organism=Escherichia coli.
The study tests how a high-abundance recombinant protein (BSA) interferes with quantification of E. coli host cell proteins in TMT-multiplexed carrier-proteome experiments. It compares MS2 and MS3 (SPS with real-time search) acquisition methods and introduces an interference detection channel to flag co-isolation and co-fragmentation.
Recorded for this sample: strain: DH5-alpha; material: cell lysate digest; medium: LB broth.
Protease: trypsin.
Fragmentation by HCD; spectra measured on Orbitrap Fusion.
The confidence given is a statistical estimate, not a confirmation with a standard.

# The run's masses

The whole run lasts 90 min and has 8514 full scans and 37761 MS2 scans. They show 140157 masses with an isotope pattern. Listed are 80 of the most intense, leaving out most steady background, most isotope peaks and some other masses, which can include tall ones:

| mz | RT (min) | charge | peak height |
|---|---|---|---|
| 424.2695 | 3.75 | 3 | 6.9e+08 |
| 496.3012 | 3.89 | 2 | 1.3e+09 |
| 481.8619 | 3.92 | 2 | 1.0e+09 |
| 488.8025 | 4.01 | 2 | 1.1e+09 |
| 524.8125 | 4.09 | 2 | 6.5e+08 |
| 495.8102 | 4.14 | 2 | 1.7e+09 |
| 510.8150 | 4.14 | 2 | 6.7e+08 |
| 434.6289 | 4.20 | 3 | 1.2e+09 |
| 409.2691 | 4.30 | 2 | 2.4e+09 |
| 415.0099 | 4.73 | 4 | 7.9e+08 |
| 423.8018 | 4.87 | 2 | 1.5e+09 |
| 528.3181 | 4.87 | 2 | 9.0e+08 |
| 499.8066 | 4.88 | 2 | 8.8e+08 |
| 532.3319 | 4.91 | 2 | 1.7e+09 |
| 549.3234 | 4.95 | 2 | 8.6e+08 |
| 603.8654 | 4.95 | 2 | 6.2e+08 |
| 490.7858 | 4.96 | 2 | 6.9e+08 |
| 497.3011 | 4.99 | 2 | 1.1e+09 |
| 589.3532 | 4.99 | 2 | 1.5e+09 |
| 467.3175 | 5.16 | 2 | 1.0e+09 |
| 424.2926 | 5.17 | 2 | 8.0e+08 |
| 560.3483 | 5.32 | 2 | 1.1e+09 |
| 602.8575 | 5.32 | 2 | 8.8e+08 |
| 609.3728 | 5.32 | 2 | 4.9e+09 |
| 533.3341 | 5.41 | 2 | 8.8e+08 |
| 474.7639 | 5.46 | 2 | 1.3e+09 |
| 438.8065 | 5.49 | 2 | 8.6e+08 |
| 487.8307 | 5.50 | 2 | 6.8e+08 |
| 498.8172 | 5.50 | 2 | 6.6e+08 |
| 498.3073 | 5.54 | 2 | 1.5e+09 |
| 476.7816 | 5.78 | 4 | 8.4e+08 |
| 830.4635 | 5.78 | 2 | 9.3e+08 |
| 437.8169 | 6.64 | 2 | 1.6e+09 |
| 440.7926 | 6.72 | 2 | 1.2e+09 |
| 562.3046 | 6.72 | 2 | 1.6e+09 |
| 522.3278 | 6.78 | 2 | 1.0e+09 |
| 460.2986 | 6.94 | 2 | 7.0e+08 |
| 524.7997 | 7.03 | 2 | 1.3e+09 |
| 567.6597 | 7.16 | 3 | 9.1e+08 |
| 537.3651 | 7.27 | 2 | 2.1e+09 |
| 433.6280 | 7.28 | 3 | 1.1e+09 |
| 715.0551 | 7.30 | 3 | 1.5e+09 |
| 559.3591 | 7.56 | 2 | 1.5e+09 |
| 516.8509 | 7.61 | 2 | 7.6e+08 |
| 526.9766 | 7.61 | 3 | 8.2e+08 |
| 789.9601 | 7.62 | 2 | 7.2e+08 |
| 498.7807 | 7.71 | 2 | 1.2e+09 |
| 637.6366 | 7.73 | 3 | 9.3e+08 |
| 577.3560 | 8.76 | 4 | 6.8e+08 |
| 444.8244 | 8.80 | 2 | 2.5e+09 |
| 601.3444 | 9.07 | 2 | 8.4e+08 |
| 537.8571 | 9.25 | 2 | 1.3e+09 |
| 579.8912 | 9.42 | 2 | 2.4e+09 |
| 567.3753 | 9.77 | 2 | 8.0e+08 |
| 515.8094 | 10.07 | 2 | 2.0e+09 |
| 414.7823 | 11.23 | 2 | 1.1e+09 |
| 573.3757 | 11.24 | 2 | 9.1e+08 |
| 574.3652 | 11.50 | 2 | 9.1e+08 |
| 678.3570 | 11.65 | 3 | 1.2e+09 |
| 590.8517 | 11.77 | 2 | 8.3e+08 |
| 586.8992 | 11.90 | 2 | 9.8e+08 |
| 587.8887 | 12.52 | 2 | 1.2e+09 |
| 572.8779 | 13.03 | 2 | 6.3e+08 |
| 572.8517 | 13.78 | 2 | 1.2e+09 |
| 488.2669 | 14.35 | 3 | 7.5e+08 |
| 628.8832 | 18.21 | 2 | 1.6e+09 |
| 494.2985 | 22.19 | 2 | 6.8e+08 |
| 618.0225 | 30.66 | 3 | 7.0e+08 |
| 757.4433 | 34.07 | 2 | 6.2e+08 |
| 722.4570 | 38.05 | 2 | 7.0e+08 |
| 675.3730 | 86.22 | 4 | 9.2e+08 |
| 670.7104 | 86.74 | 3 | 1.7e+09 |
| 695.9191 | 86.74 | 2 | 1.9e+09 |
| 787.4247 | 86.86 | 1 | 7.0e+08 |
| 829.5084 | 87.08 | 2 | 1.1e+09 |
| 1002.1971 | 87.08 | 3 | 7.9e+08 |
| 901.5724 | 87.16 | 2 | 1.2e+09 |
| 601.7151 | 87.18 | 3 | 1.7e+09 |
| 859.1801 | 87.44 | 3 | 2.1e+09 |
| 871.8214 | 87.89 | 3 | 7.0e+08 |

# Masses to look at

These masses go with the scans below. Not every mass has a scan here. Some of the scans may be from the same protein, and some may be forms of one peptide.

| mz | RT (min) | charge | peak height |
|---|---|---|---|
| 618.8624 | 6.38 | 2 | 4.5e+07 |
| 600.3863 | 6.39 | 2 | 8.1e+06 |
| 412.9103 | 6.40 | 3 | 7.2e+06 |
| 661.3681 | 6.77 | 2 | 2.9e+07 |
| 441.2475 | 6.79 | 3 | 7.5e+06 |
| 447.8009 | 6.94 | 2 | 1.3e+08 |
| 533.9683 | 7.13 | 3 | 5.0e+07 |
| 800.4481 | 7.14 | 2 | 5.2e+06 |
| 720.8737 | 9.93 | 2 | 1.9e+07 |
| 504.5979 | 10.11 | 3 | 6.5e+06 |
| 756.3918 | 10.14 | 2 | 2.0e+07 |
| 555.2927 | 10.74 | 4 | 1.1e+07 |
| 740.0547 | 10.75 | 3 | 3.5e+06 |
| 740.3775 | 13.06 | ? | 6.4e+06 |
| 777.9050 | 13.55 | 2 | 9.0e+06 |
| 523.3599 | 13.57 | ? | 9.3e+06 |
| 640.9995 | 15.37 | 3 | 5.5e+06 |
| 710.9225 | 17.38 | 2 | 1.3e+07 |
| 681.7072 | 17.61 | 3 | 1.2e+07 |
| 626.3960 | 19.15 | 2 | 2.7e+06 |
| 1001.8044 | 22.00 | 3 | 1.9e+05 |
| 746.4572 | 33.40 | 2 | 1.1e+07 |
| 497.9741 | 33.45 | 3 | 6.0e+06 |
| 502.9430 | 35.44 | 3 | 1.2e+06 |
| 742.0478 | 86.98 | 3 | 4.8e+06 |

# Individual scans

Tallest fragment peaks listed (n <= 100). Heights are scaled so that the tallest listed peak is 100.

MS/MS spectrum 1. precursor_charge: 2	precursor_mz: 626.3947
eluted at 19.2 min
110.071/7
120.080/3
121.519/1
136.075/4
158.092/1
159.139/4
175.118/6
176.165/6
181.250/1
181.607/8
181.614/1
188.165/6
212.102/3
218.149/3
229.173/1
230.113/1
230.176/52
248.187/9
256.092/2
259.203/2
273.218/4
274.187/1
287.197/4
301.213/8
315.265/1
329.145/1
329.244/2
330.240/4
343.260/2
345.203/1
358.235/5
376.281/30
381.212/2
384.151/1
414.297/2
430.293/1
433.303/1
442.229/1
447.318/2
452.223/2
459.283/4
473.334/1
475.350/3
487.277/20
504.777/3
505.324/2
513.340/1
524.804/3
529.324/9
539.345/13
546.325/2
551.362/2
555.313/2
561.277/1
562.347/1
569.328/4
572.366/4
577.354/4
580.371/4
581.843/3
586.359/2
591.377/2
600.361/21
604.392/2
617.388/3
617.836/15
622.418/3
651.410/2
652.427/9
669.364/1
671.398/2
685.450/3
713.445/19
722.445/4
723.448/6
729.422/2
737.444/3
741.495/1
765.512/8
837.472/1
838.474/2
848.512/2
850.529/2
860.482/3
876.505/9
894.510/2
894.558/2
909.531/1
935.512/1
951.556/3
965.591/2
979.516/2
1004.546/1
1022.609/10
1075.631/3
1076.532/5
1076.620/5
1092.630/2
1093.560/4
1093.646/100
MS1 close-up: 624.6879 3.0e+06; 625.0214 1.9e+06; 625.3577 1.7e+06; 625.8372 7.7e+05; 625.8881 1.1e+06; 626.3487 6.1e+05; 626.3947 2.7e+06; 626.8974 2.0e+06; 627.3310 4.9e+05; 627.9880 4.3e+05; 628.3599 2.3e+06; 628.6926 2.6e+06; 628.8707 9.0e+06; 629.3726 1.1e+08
Ranking:
1. [+229.1629]-GAELLYK[+229.1629]	0.99
From: Protein YjdN (yjdN, P16681)
Interpreted peaks:
136.075 → imm(Y)
259.203 → a1+
287.197 → b1+
330.240 → a2+
358.235 → b2+
376.281 → y1+
459.283 → a3+
487.277 → b3+
539.345 → y2+
572.366 → a4+
600.361 → b4+
617.388 → parent-H2O++
652.427 → y3+
685.450 → a5+
713.445 → b5+
765.512 → y4+
848.512 → a6+
876.505 → b6+
894.558 → y5+
965.591 → y6+

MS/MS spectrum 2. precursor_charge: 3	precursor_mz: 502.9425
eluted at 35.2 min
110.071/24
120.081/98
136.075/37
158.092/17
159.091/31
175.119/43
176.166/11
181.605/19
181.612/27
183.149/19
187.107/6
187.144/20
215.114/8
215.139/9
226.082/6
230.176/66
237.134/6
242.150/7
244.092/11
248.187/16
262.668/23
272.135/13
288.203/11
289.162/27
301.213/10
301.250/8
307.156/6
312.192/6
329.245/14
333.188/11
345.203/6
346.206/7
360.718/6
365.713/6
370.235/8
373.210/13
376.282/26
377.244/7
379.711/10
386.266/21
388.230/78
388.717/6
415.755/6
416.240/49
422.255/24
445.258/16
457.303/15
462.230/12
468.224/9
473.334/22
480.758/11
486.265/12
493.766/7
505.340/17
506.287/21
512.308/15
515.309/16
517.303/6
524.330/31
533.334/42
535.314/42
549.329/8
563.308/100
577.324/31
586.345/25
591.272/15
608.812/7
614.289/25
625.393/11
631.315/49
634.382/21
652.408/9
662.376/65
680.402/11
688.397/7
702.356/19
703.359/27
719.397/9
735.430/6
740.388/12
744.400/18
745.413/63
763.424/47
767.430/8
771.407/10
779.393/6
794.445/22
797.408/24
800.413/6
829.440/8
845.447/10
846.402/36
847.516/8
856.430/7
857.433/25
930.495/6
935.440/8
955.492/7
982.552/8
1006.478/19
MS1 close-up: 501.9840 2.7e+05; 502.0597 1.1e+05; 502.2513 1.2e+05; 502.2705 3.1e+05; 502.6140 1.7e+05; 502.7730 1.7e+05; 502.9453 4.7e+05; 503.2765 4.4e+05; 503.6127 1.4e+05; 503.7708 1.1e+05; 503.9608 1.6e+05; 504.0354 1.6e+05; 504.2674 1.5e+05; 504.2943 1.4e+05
Ranking:
1. [+229.1629]-FEAYGWHVIR	0.99
From: Transketolase 1 (tktA, P27302)
Interpreted peaks:
110.071 → imm(H)
120.081 → imm(F)
136.075 → imm(Y)
158.092 → y1-NH3+
159.091 → imm(W)
175.119 → y1+
262.668 → y4++
288.203 → y2+
377.244 → b1+
506.287 → b2+
524.330 → y4+
549.329 → a3+
577.324 → b3+
740.388 → b4+
767.430 → y6+
779.393 → b5-H2O+
797.408 → b5+
930.495 → y7+

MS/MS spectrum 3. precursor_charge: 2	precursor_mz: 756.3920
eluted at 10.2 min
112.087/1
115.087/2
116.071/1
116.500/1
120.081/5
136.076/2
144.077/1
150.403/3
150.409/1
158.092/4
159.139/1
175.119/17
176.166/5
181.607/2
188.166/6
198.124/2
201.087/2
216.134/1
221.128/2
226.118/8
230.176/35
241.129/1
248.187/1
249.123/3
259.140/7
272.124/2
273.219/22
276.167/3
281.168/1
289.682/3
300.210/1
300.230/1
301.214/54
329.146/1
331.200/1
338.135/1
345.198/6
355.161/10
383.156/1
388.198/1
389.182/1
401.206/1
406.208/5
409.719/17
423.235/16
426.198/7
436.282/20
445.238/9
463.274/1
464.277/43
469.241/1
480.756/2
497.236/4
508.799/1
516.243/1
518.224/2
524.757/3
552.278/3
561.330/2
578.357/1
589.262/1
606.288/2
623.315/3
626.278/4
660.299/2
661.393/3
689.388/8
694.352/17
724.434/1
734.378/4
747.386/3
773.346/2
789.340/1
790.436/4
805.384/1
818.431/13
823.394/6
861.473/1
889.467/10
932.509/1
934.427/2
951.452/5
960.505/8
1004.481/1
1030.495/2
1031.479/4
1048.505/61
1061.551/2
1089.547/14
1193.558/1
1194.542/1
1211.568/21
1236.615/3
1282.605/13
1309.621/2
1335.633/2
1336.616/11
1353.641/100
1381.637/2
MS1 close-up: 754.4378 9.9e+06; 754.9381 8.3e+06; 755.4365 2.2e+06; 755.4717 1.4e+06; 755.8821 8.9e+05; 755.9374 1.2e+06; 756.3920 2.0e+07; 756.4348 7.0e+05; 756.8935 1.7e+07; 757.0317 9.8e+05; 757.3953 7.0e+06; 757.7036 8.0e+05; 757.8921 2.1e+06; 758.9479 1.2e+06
Ranking:
1. [+229.1629]-AYPQEAAEFTR	0.99
From: Transketolase 1 (tktA, P27302)
Interpreted peaks:
112.087 → imm(R-NH3)
120.081 → imm(F)
136.076 → imm(Y)
158.092 → y1-NH3+
175.119 → y1+
198.124 → int. PQ-CO
201.087 → int. EA
221.128 → int. FT-CO
226.118 → int. PQ
249.123 → int. FT
259.140 → y2-NH3+
272.124 → int. EAA
276.167 → y2+
329.146 → int. QEA
355.161 → int. PQE
389.182 → int. YPQ
406.208 → y3-NH3+
423.235 → y3+
426.198 → int. PQEA
497.236 → int. PQEAA
516.243 → y9-NH3++
518.224 → int. YPQE
524.757 → y9++
552.278 → y4+
606.288 → y10++
623.315 → y5+
626.278 → int. PQEAAE
689.388 → b4+
694.352 → y6+
747.386 → parent-H2O++
805.384 → y7-H2O+
818.431 → b5+
823.394 → y7+
861.473 → a6+
889.467 → b6+
932.509 → a7+
934.427 → y8-NH3+
951.452 → y8+
960.505 → b7+
1030.495 → y9-H2O+
1031.479 → y9-NH3+
1048.505 → y9+
1061.551 → a8+
1089.547 → b8+
1193.558 → y10-H2O+
1194.542 → y10-NH3+
1211.568 → y10+
1236.615 → b9+

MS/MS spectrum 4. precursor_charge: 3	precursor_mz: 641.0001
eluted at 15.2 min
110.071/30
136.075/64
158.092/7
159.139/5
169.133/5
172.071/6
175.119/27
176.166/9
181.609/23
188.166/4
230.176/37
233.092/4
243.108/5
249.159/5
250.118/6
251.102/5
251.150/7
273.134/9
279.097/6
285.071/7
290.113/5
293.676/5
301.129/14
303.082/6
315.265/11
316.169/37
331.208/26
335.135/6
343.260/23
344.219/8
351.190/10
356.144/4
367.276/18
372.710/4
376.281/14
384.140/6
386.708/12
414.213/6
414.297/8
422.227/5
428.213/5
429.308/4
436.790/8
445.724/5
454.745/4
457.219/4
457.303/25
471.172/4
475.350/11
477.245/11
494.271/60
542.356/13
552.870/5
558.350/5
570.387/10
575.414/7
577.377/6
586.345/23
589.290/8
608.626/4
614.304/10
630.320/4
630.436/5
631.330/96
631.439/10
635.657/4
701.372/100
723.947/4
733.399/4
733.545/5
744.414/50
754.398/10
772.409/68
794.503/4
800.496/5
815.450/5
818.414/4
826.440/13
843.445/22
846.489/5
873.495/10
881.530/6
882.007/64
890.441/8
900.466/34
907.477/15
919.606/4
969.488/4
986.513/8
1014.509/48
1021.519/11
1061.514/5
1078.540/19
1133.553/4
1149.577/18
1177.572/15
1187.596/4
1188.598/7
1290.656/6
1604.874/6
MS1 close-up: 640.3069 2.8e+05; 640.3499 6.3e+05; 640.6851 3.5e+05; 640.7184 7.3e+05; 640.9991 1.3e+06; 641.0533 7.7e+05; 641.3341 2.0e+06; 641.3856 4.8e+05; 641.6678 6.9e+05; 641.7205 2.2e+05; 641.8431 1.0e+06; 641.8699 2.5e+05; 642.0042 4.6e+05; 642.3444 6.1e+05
Ranking:
1. [+229.1629]-INEDAAGNYIHYGVR	0.99
From: Transketolase 1 (tktA, P27302)
Interpreted peaks:
110.071 → imm(H)
136.075 → imm(Y)
158.092 → y1-NH3+
172.071 → int. GN
175.119 → y1+
243.108 → int. AGN
251.150 → int. IH
273.134 → int. HY-CO
301.129 → int. HY
316.169 → y5++
331.208 → y3+
335.135 → int. GNY
372.710 → y6++
414.213 → int. YIH
445.724 → y7-NH3++
457.219 → int. HYGV
477.245 → y4-NH3+
494.271 → y4+
558.350 → a3+
586.345 → b3+
614.304 → y5-NH3+
631.330 → y5+
701.372 → b4+
744.414 → y6+
754.398 → b5-H2O+
772.409 → b5+
815.450 → a6+
843.445 → b6+
890.441 → y7-NH3+
900.466 → b7+
907.477 → y7+
986.513 → a8+
1014.509 → b8+
1021.519 → y8+
1061.514 → y9-NH3+
1078.540 → y9+
1149.577 → y10+
1177.572 → b9+
1290.656 → b10+

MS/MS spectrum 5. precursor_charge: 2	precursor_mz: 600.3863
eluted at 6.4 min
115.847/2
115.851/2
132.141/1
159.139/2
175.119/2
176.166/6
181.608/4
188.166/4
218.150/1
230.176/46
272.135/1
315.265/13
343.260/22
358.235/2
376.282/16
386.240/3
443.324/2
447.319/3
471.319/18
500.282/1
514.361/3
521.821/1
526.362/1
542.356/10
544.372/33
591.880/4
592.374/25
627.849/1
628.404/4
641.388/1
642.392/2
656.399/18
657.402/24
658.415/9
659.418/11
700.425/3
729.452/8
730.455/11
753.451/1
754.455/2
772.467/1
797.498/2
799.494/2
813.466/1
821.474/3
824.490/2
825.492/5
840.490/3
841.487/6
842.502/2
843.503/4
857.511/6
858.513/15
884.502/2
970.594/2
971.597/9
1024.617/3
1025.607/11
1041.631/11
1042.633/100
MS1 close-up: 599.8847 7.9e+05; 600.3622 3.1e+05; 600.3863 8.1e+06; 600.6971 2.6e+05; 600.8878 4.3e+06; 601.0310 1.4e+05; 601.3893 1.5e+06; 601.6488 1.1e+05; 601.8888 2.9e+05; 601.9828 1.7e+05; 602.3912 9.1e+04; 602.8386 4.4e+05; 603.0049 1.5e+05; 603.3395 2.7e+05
Ranking:
1. [+229.1629]-LQANPAK[+229.1629]	0.99
From: Transketolase 1 (tktA, P27302) (or a close relative)
Interpreted peaks:
315.265 → a1+
343.260 → b1+
376.282 → y1+
443.324 → a2+
447.319 → y2+
471.319 → b2+
514.361 → a3+
526.362 → y3-H2O+
542.356 → b3+
544.372 → y3+
591.880 → parent-NH3++
628.404 → a4+
641.388 → y4-NH3+
656.399 → b4+
658.415 → y4+
729.452 → y5+
753.451 → b5+
824.490 → b6+
840.490 → y6-NH3+
857.511 → y6+

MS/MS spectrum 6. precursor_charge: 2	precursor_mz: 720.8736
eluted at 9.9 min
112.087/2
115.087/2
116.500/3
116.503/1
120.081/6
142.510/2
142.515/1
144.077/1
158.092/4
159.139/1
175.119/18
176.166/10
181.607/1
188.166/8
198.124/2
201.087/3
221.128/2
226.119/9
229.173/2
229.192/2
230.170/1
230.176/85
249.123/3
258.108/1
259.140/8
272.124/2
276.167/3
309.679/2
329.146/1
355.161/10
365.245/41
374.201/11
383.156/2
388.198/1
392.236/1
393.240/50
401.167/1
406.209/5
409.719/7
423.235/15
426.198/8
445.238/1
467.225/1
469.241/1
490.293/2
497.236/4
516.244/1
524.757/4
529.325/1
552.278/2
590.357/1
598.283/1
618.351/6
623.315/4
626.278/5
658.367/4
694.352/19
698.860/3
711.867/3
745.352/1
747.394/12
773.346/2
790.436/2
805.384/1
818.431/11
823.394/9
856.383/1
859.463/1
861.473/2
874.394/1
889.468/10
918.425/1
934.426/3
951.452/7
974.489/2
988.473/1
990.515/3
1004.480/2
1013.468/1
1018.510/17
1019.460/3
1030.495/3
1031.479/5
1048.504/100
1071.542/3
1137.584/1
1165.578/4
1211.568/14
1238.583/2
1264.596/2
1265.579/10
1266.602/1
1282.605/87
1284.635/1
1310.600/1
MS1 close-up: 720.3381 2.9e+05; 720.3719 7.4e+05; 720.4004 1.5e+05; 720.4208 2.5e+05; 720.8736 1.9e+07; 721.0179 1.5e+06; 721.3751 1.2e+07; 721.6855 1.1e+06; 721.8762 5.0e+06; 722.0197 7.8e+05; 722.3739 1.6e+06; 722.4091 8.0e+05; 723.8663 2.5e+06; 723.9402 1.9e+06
Against scan 3, this peptide measures about 71.04 Da lighter. The peaks in common include scan 3's y3+, y4+, y5+, y6+, y7+, y8+, y9+ and y9++. Shifted by that mass: scan 3's b4+ to 618.351 (b3+ here), b5+ to 747.394 (b4+ here), b6+ to 818.431 (b5+ here), b7+ to 889.468 (b6+ here), b8+ to 1018.510 (b7+ here).
Ranking:
1. [+229.1629]-YPQEAAEFTR	0.99
From: Transketolase 1 (tktA, P27302)
Interpreted peaks:
112.087 → imm(R-NH3)
120.081 → imm(F)
158.092 → y1-NH3+
175.119 → y1+
198.124 → int. PQ-CO
201.087 → int. EA
221.128 → int. FT-CO
226.119 → int. PQ
230.170 → tag ion
249.123 → int. FT
258.108 → int. QE
259.140 → y2-NH3+
272.124 → int. EAA
276.167 → y2+
329.146 → int. QEA
355.161 → int. PQE
401.167 → int. EAAE
406.209 → y3-NH3+
423.235 → y3+
426.198 → int. PQEA
467.225 → y8-H2O++
490.293 → b2+
497.236 → int. PQEAA
516.244 → y9-NH3++
524.757 → y9++
552.278 → y4+
590.357 → a3+
618.351 → b3+
623.315 → y5+
626.278 → int. PQEAAE
694.352 → y6+
711.867 → parent-H2O++
747.394 → b4+
805.384 → y7-H2O+
818.431 → b5+
823.394 → y7+
861.473 → a6+
889.468 → b6+
934.426 → y8-NH3+
951.452 → y8+
990.515 → a7+
1018.510 → b7+
1030.495 → y9-H2O+
1031.479 → y9-NH3+
1048.504 → y9+
1137.584 → a8+
1165.578 → b8+

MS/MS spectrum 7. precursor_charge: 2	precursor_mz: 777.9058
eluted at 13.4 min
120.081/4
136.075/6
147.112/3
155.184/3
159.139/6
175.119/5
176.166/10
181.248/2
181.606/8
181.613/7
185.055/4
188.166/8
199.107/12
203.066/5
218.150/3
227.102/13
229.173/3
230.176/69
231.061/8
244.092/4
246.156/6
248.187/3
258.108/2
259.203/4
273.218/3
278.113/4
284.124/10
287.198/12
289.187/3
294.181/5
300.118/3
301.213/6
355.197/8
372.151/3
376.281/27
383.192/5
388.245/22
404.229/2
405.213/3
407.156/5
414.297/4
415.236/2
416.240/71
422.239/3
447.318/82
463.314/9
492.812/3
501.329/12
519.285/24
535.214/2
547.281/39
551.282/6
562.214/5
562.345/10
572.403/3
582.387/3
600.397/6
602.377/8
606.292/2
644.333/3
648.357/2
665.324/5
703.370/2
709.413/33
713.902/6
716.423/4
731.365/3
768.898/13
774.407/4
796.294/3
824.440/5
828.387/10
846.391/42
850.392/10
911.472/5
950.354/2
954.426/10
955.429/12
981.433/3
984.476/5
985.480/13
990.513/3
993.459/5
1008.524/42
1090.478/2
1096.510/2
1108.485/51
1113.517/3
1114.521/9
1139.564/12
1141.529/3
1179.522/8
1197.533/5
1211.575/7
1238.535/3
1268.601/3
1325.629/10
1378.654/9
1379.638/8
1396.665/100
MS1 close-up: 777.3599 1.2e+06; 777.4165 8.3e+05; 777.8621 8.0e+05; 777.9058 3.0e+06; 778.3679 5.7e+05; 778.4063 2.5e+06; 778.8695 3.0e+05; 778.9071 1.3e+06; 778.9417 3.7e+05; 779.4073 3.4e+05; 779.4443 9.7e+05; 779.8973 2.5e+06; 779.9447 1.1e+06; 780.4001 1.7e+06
Ranking:
1. [+229.1629]-GEMPSDFDAK[+229.1629]	0.99
From: Transketolase 1 (tktA, P27302)
Interpreted peaks:
120.081 → imm(F)
185.055 → int. SD-H2O
203.066 → int. SD
259.203 → a1+
287.198 → b1+
300.118 → int. PSD
376.281 → y1+
388.245 → a2+
416.240 → b2+
447.318 → y2+
519.285 → a3+
547.281 → b3+
562.214 → int. PSDFD
562.345 → y3+
644.333 → b4+
703.370 → a5+
709.413 → y4+
731.365 → b5+
768.898 → parent-H2O++
824.440 → y5+
828.387 → b6-H2O+
846.391 → b6+
911.472 → y6+
990.513 → y7-H2O+
993.459 → b7+
1008.524 → y7+
1090.478 → b8-H2O+
1108.485 → b8+
1139.564 → y8+
1179.522 → b9+
1268.601 → y9+

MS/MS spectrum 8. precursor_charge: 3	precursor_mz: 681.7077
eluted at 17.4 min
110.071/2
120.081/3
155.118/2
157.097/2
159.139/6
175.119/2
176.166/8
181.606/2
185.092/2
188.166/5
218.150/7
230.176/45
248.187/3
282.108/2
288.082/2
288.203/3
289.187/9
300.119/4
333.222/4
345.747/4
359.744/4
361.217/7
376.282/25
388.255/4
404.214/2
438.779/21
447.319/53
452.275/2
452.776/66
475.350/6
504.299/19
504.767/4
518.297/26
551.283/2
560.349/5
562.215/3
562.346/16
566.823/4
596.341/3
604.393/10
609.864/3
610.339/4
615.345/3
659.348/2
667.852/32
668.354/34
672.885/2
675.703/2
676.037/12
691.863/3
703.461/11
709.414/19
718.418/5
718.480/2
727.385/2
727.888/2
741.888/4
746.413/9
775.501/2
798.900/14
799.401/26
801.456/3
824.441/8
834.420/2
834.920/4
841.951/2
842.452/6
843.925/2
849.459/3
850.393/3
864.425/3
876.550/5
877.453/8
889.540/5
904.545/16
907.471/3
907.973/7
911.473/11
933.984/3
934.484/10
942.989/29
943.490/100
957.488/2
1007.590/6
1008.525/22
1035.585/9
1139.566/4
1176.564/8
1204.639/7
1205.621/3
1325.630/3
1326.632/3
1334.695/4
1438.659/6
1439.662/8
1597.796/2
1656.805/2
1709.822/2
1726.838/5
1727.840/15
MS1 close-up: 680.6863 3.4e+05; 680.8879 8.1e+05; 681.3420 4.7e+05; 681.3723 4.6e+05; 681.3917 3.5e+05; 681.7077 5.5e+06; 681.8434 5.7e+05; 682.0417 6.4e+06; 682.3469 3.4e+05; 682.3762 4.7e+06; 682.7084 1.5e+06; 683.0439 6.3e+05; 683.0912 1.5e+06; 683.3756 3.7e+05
Relative to scan 7, the neutral mass is about 488.30 Da heavier. Shared peaks include that scan's y1+, y2+, y3+, y4+, y5+, y6+, y7+ and y8+. Shifted by that mass: scan 7's b1+ to 775.501 (b3+ here), b2+ to 904.545 (b4+ here), b3+ to 1035.585 (b5+ here), b6+ to 1334.695 (b8+ here).
Ranking:
1. [+229.1629]-MK[+229.1629]GEMPSDFDAK[+229.1629]	0.99
From: Transketolase 1 (tktA, P27302)
Interpreted peaks:
120.081 → imm(F)
333.222 → a1+
359.744 → b2++
361.217 → b1+
376.282 → y1+
388.255 → b3++
404.214 → y5-NH3++
447.319 → y2+
452.776 → b4++
504.767 → y7++
518.297 → b5++
562.346 → y3+
566.823 → b6++
610.339 → b7++
659.348 → b8-NH3++
667.852 → b8++
668.354 → b8++ 13C
675.703 → parent-H2O+++
676.037 → parent-NH3+++
709.414 → y4+
718.480 → b2+
775.501 → b3+
798.900 → b10++
799.401 → b10++ 13C
824.441 → y5+
834.420 → b11++
841.951 → y11++
876.550 → a4+
904.545 → b4+
911.473 → y6+
1007.590 → a5+
1008.525 → y7+
1035.585 → b5+
1139.566 → y8+
1325.630 → y10+
1326.632 → y10+ 13C
1334.695 → b8+

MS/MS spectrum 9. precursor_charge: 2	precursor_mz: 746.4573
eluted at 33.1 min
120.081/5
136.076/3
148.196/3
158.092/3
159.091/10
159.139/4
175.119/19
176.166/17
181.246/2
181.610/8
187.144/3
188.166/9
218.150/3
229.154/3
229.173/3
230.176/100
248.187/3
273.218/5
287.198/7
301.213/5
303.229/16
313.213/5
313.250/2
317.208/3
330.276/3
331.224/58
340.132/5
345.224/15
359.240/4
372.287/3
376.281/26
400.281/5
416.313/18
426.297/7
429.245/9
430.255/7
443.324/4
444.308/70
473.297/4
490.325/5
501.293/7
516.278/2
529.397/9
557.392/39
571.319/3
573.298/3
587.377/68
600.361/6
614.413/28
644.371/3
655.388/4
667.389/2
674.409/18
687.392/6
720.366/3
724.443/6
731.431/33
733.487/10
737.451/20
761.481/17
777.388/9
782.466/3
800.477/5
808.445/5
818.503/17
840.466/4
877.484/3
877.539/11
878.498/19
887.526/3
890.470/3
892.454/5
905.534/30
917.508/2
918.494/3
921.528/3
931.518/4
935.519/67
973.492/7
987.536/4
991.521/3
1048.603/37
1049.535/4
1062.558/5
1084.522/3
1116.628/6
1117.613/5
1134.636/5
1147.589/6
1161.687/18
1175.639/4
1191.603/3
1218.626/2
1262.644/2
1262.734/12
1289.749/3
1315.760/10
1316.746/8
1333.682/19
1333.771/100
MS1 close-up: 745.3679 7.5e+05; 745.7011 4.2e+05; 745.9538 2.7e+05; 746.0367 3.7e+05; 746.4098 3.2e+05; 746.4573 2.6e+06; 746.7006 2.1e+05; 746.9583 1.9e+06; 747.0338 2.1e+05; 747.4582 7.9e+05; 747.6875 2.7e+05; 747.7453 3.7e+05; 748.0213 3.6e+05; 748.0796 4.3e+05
Ranking:
1. [+229.1629]-TIIGFGSPNK[+229.1629]	0.99
From: Transketolase 1 (tktA, P27302)
Interpreted peaks:
120.081 → imm(F)
303.229 → a1+
331.224 → b1+
376.281 → y1+
416.313 → a2+
426.297 → b2-H2O+
444.308 → b2+
473.297 → y2-NH3+
490.325 → y2+
529.397 → a3+
557.392 → b3+
587.377 → y3+
614.413 → b4+
674.409 → y4+
731.431 → y5+
733.487 → a5+
737.451 → parent-H2O++
761.481 → b5+
818.503 → b6+
877.539 → a7+
878.498 → y6+
887.526 → b7-H2O+
905.534 → b7+
917.508 → y7-H2O+
918.494 → y7-NH3+
935.519 → y7+
1048.603 → y8+
1116.628 → b9+
1161.687 → y9+

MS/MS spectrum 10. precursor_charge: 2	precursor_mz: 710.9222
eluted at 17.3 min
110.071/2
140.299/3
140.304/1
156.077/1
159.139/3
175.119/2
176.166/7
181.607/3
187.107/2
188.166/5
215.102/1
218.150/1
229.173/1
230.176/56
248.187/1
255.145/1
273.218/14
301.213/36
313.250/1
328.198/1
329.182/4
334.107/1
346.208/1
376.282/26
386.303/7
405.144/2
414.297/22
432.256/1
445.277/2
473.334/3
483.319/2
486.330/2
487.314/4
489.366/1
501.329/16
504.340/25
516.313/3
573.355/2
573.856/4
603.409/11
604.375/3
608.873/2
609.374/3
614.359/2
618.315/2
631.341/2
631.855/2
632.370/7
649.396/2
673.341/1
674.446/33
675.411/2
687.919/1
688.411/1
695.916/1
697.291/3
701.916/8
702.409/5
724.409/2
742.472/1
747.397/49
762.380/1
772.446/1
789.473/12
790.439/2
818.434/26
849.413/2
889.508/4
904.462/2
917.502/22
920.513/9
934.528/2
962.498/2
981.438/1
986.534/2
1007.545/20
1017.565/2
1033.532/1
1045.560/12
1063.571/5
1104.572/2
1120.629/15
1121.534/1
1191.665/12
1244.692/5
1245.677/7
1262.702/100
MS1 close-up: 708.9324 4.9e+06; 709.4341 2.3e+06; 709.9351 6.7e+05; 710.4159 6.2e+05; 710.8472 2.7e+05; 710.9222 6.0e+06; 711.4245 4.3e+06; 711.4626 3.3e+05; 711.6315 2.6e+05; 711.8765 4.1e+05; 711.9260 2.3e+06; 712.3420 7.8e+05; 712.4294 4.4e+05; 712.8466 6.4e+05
Ranking:
1. [+229.1629]-ALSMDAVQK[+229.1629]	0.99
From: Transketolase 1 (tktA, P27302) (or a close relative)
Interpreted peaks:
273.218 → a1+
301.213 → b1+
334.107 → int. SMD
376.282 → y1+
386.303 → a2+
405.144 → int. SMDA
414.297 → b2+
473.334 → a3+
483.319 → b3-H2O+
486.330 → y2-H2O+
487.314 → y2-NH3+
501.329 → b3+
504.340 → y2+
603.409 → y3+
604.375 → a4+
614.359 → b4-H2O+
632.370 → b4+
674.446 → y4+
701.916 → parent-H2O++
702.409 → parent-NH3++
747.397 → b5+
772.446 → y5-NH3+
789.473 → y5+
790.439 → a6+
818.434 → b6+
889.508 → a7+
917.502 → b7+
920.513 → y6+
1007.545 → y7+
1017.565 → a8+
1045.560 → b8+
1120.629 → y8+

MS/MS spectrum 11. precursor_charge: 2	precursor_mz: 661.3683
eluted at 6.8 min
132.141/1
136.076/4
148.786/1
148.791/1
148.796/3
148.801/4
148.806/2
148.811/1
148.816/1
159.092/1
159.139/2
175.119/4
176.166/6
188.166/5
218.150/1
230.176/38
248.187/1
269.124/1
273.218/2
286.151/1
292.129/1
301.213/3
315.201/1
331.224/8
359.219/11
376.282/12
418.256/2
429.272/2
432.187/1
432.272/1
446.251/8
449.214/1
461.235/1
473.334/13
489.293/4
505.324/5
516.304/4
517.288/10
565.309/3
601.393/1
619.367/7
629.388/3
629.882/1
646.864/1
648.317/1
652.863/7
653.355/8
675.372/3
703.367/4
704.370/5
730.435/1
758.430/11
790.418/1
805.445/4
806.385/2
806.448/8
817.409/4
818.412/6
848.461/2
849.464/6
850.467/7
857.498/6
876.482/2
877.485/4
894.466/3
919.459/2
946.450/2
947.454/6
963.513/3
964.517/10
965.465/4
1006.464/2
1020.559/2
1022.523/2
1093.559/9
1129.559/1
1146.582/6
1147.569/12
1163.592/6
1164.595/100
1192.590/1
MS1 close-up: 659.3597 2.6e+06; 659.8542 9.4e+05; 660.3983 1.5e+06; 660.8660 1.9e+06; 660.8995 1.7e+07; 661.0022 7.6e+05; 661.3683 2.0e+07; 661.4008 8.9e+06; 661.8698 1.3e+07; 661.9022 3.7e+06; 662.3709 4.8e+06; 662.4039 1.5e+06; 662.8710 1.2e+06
Ranking:
1. [+229.1629]-ESAWNEK[+229.1629]	0.98
From: Transketolase 1 (tktA, P27302)
Interpreted peaks:
159.092 → imm(W)
331.224 → a1+
359.219 → b1+
376.282 → y1+
418.256 → a2+
446.251 → b2+
489.293 → a3+
505.324 → y2+
517.288 → b3+
619.367 → y3+
652.863 → parent-NH3++
675.372 → a4+
703.367 → b4+
805.445 → y4+
817.409 → b5+
876.482 → y5+
946.450 → b6+
963.513 → y6+

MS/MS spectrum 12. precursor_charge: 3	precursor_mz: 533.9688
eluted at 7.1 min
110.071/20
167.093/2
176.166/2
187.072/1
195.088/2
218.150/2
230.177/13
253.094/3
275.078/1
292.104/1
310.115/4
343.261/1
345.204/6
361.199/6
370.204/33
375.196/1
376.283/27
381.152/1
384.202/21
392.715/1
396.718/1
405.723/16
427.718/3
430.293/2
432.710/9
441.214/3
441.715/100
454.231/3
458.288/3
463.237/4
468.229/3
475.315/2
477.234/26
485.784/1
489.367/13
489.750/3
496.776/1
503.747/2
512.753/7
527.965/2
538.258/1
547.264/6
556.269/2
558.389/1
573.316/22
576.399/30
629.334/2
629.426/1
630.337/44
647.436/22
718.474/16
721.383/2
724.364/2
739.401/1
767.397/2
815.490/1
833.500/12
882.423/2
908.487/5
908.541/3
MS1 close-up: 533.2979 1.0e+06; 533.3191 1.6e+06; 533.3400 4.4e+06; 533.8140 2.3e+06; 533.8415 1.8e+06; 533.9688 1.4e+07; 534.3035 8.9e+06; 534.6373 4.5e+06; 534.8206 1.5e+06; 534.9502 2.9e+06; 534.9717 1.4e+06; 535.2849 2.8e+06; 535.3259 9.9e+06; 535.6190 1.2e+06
Ranking:
1. [+229.1629]-DIDGHDAASIK[+229.1629]	0.99
From: Transketolase 1 (tktA, P27302)
Interpreted peaks:
110.071 → imm(H)
167.093 → int. GH-CO
187.072 → int. DA
195.088 → int. GH
253.094 → int. HD
310.115 → int. DGH
345.204 → b1+
375.196 → b5-H2O++
376.283 → y1+
384.202 → b5++
430.293 → a2+
432.710 → b6-H2O++
441.715 → b6++
458.288 → b2+
468.229 → b7-H2O++
477.234 → b7++
485.784 → y7++
489.367 → y2+
503.747 → b8-H2O++
512.753 → b8++
527.965 → parent-H2O+++
547.264 → b9-H2O++
556.269 → b9++
558.389 → y3-H2O+
573.316 → b3+
576.399 → y3+
629.426 → y4-H2O+
630.337 → b4+
647.436 → y4+
718.474 → y5+
739.401 → a5+
767.397 → b5+
815.490 → y6-H2O+
833.500 → y6+
882.423 → b6+

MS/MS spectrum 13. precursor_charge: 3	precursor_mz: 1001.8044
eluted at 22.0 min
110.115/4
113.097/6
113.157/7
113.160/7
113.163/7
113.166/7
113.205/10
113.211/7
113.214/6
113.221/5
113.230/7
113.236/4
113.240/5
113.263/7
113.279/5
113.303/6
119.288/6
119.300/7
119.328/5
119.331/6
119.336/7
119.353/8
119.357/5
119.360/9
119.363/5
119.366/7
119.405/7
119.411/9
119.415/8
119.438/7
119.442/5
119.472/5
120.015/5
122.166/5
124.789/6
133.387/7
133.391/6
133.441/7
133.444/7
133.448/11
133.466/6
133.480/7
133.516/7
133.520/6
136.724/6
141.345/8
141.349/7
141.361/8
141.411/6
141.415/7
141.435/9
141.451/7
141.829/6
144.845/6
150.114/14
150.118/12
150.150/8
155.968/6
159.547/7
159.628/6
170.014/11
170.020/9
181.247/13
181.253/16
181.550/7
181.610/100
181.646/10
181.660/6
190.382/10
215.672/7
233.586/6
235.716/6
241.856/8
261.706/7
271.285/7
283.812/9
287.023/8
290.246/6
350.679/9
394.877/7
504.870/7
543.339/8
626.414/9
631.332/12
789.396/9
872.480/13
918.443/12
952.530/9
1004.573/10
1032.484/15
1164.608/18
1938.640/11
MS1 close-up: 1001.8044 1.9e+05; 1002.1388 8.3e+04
Ranking:
1. [+229.1629]-SAQDSAENC[+57.0215]PSGMQFPDTAIAHANVR	0.60
From: Protein YjdN (yjdN, P16681), if the peptide is right
Interpreted peaks:
631.332 → b4+
789.396 → b6+
918.443 → b7+
952.530 → y9+
1032.484 → b8+
1164.608 → y11+

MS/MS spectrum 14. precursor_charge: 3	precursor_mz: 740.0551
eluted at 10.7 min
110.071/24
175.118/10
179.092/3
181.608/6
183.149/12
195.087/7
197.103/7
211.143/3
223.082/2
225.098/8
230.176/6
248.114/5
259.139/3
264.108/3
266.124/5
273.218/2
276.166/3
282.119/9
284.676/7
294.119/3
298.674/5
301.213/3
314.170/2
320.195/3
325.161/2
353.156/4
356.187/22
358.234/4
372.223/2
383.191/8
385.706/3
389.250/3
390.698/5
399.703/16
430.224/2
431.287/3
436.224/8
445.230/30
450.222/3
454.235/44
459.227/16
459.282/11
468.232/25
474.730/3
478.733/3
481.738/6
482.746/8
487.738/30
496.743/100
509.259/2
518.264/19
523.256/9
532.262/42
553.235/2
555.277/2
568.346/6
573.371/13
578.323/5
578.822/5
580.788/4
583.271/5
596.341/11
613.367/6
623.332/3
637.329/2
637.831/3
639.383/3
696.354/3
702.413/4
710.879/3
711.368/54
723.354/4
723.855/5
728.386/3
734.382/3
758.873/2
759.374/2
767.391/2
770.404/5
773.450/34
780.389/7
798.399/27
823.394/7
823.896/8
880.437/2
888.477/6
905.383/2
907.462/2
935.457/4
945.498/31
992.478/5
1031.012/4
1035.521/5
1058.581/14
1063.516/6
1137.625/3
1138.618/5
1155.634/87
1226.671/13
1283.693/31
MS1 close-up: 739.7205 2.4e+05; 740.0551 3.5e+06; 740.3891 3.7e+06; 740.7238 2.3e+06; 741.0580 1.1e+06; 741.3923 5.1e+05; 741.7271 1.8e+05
Ranking:
1. [+229.1629]-AGTHDSHGAPLGDAEIALTR	0.99
From: Transketolase 1 (tktA, P27302)
Interpreted peaks:
110.071 → imm(H)
175.118 → y1+
183.149 → int. PL-CO
195.087 → int. HG
197.103 → int. SH-CO
211.143 → int. PL
225.098 → int. SH
259.139 → y2-NH3+
264.108 → int. SHG-H2O
266.124 → int. HGA
276.166 → y2+
282.119 → int. SHG
298.674 → b4++
301.213 → b1+
314.170 → int. AEI
353.156 → int. SHGA
356.187 → b5++
358.234 → b2+
372.223 → y3-NH3+
383.191 → int. PLGD
389.250 → y3+
390.698 → b6-H2O++
399.703 → b6++
431.287 → a3+
436.224 → y8-NH3++
459.227 → b7-H2O++
459.282 → b3+
468.232 → b7++
487.738 → b8-H2O++
496.743 → b8++
523.256 → b9-H2O++
532.262 → b9++
568.346 → a4+
573.371 → y5+
578.323 → y11++
578.822 → y11++ 13C
580.788 → b10++
583.271 → int. PLGDAE
596.341 → b4+
637.329 → b11++
637.831 → b11++ 13C
702.413 → y6+
710.879 → y14++
711.368 → b5+
723.354 → b13++
723.855 → b13++ 13C
734.382 → parent-NH3+++
758.873 → b14++
759.374 → b14++ 13C
770.404 → a6+
773.450 → y7+
780.389 → b6-H2O+
798.399 → b6+
823.394 → b15++
823.896 → b15++ 13C
880.437 → y17++
888.477 → y8+
907.462 → a7+
935.457 → b7+
945.498 → y9+
992.478 → b8+
1035.521 → a9+
1058.581 → y10+
1063.516 → b9+
1137.625 → y11-H2O+
1138.618 → y11-NH3+
1155.634 → y11+
1226.671 → y12+
1283.693 → y13+

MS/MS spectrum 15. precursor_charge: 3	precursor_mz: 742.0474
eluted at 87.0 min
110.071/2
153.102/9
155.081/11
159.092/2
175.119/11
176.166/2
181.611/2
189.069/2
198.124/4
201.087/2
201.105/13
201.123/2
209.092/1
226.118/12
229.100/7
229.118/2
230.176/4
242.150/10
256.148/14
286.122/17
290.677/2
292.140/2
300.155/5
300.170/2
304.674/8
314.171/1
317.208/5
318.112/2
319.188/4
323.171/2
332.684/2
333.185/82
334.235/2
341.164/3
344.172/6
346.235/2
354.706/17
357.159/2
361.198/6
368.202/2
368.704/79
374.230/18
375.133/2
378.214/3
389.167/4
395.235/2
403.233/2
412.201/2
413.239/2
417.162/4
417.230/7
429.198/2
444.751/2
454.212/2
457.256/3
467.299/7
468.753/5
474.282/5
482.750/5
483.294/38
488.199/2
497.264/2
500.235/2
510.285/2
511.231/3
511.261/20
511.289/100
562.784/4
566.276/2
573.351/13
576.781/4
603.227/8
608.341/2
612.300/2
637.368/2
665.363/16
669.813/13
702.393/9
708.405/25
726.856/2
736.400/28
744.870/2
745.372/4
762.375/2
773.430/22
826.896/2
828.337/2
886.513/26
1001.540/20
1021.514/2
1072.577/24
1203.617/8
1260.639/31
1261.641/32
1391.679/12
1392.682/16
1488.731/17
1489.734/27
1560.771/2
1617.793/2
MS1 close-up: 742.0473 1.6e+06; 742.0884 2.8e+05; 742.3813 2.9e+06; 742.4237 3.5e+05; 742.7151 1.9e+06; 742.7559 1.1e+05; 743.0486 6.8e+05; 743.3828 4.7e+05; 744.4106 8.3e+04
Ranking:
1. [+229.1629]-SGHPGAPMGMADIAEVLWR	0.99
From: Transketolase 1 (tktA, P27302)
Interpreted peaks:
110.071 → imm(H)
155.081 → int. PG
159.092 → imm(W)
175.119 → y1+
189.069 → int. MG
201.087 → int. AE
201.105 → int. PM-CO
201.123 → int. DI-CO
226.118 → int. PGA
229.100 → int. PM
229.118 → int. DI
256.148 → b3++
286.122 → int. PMG
292.140 → int. GHP
300.155 → int. ADI
300.170 → int. LW
304.674 → b4++
314.171 → int. IAE
317.208 → b1+
318.112 → int. MAD
323.171 → int. PGAP
333.185 → b5++
344.172 → y2-NH3+
346.235 → a2+
357.159 → int. GAPM
361.198 → y2+
368.704 → b6++
374.230 → b2+
375.133 → int. GMAD
378.214 → y6-H2O++
413.239 → int. IAEV
417.162 → int. PMGM
417.230 → b7++
429.198 → int. DIAE
454.212 → int. PGAPM
457.256 → y3-NH3+
474.282 → y3+
482.750 → b8++
483.294 → a3+
488.199 → int. PMGMA
511.261 → b9++
511.289 → b3+
573.351 → y4+
576.781 → b10++
603.227 → int. PMGMAD
608.341 → b4+
612.300 → b11++
637.368 → a5+
665.363 → b5+
669.813 → b12++
702.393 → y5+
708.405 → a6+
736.400 → b6+
744.870 → y13++
745.372 → y13++ 13C
773.430 → y6+
886.513 → y7+
1001.540 → y8+
1021.514 → b9+
1072.577 → y9+
1203.617 → y10+
1260.639 → y11+
1261.641 → y11+ 13C
1391.679 → y12+
1392.682 → y12+ 13C
1488.731 → y13+
1489.734 → y13+ 13C

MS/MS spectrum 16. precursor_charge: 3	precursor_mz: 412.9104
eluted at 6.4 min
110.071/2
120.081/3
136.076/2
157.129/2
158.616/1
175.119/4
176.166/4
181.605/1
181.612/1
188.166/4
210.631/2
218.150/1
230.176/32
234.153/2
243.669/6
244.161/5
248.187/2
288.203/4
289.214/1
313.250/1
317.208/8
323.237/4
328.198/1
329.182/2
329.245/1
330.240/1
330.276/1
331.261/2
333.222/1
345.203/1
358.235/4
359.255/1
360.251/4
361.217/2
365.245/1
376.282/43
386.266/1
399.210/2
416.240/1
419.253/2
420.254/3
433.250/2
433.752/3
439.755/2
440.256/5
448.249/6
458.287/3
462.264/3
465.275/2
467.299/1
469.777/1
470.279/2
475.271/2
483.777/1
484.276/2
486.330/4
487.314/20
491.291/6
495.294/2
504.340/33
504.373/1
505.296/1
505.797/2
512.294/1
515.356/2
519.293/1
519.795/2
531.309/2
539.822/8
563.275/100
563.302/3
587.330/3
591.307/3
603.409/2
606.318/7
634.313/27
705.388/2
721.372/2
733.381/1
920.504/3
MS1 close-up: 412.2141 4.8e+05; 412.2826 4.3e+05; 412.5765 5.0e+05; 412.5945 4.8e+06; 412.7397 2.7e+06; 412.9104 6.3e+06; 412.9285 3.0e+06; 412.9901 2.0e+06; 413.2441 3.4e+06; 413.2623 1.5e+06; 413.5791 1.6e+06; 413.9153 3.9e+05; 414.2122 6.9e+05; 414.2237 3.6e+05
Against scan 10, the neutral mass is about 184.12 Da lighter. Recurring here: that scan's y1+, y2+, y3+ and y6+. Shifted by that mass: scan 10's b3+ to 317.208 (b1+ here), b4+ to 448.249 (b2+ here), b5+ to 563.275 (b3+ here), b6+ to 634.313 (b4+ here), b7+ to 733.381 (b5+ here).
Ranking:
1. [+229.1629]-SMDAVQK[+229.1629]	0.99
From: Transketolase 1 (tktA, P27302) (or a close relative)
Interpreted peaks:
244.161 → y2-NH3++
289.214 → a1+
317.208 → b1+
359.255 → y1-NH3+
376.282 → y1+
420.254 → a2+
448.249 → b2+
486.330 → y2-H2O+
487.314 → y2-NH3+
504.340 → y2+
563.275 → b3+
603.409 → y3+
606.318 → a4+
634.313 → b4+
705.388 → a5+
733.381 → b5+
920.504 → y6+

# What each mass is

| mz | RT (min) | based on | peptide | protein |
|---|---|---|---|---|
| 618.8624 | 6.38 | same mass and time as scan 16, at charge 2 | [+229.1629]-SMDAVQK[+229.1629] | tktA (or a close relative) |
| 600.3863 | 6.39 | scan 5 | [+229.1629]-LQANPAK[+229.1629] | tktA (or a close relative) |
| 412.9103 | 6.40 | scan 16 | [+229.1629]-SMDAVQK[+229.1629] | tktA (or a close relative) |
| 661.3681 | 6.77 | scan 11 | [+229.1629]-ESAWNEK[+229.1629] | tktA |
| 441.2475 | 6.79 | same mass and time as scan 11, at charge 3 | [+229.1629]-ESAWNEK[+229.1629] | tktA |
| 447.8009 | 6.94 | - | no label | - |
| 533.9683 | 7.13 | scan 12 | [+229.1629]-DIDGHDAASIK[+229.1629] | tktA |
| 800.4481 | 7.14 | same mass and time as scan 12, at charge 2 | [+229.1629]-DIDGHDAASIK[+229.1629] | tktA |
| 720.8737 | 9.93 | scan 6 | [+229.1629]-YPQEAAEFTR | tktA |
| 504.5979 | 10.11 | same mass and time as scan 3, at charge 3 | [+229.1629]-AYPQEAAEFTR | tktA |
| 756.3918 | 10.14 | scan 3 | [+229.1629]-AYPQEAAEFTR | tktA |
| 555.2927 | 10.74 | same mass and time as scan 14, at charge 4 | [+229.1629]-AGTHDSHGAPLGDAEIALTR | tktA |
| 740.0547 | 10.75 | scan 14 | [+229.1629]-AGTHDSHGAPLGDAEIALTR | tktA |
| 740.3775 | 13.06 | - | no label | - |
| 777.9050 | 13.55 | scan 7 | [+229.1629]-GEMPSDFDAK[+229.1629] | tktA |
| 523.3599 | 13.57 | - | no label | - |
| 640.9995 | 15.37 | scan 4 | [+229.1629]-INEDAAGNYIHYGVR | tktA |
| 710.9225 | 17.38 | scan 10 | [+229.1629]-ALSMDAVQK[+229.1629] | tktA (or a close relative) |
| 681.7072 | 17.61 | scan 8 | [+229.1629]-MK[+229.1629]GEMPSDFDAK[+229.1629] | tktA |
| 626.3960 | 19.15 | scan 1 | [+229.1629]-GAELLYK[+229.1629] | yjdN |
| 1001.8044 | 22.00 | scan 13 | [+229.1629]-SAQDSAENC[+57.0215]PSGMQFPDTAIAHANVR (uncertain) | yjdN, if the peptide is right |
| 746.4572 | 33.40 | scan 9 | [+229.1629]-TIIGFGSPNK[+229.1629] | tktA |
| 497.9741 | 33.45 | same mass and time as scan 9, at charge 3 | [+229.1629]-TIIGFGSPNK[+229.1629] | tktA |
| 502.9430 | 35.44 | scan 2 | [+229.1629]-FEAYGWHVIR | tktA |
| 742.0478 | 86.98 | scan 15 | [+229.1629]-SGHPGAPMGMADIAEVLWR | tktA |

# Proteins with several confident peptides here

- Scans 2, 3, 4, 5, 6, 7, 8, 9, 10, 11, 12, 14, 15 and 16: 14 peptides of Transketolase 1 (tktA, P27302). These scans cover residues 13-21, 24-42, 205-225, 245-274, 304-310, 317-327, 329-340, 348-354 and 396-410 of its 663 residues. 3 of the peptides could also come from a close relative.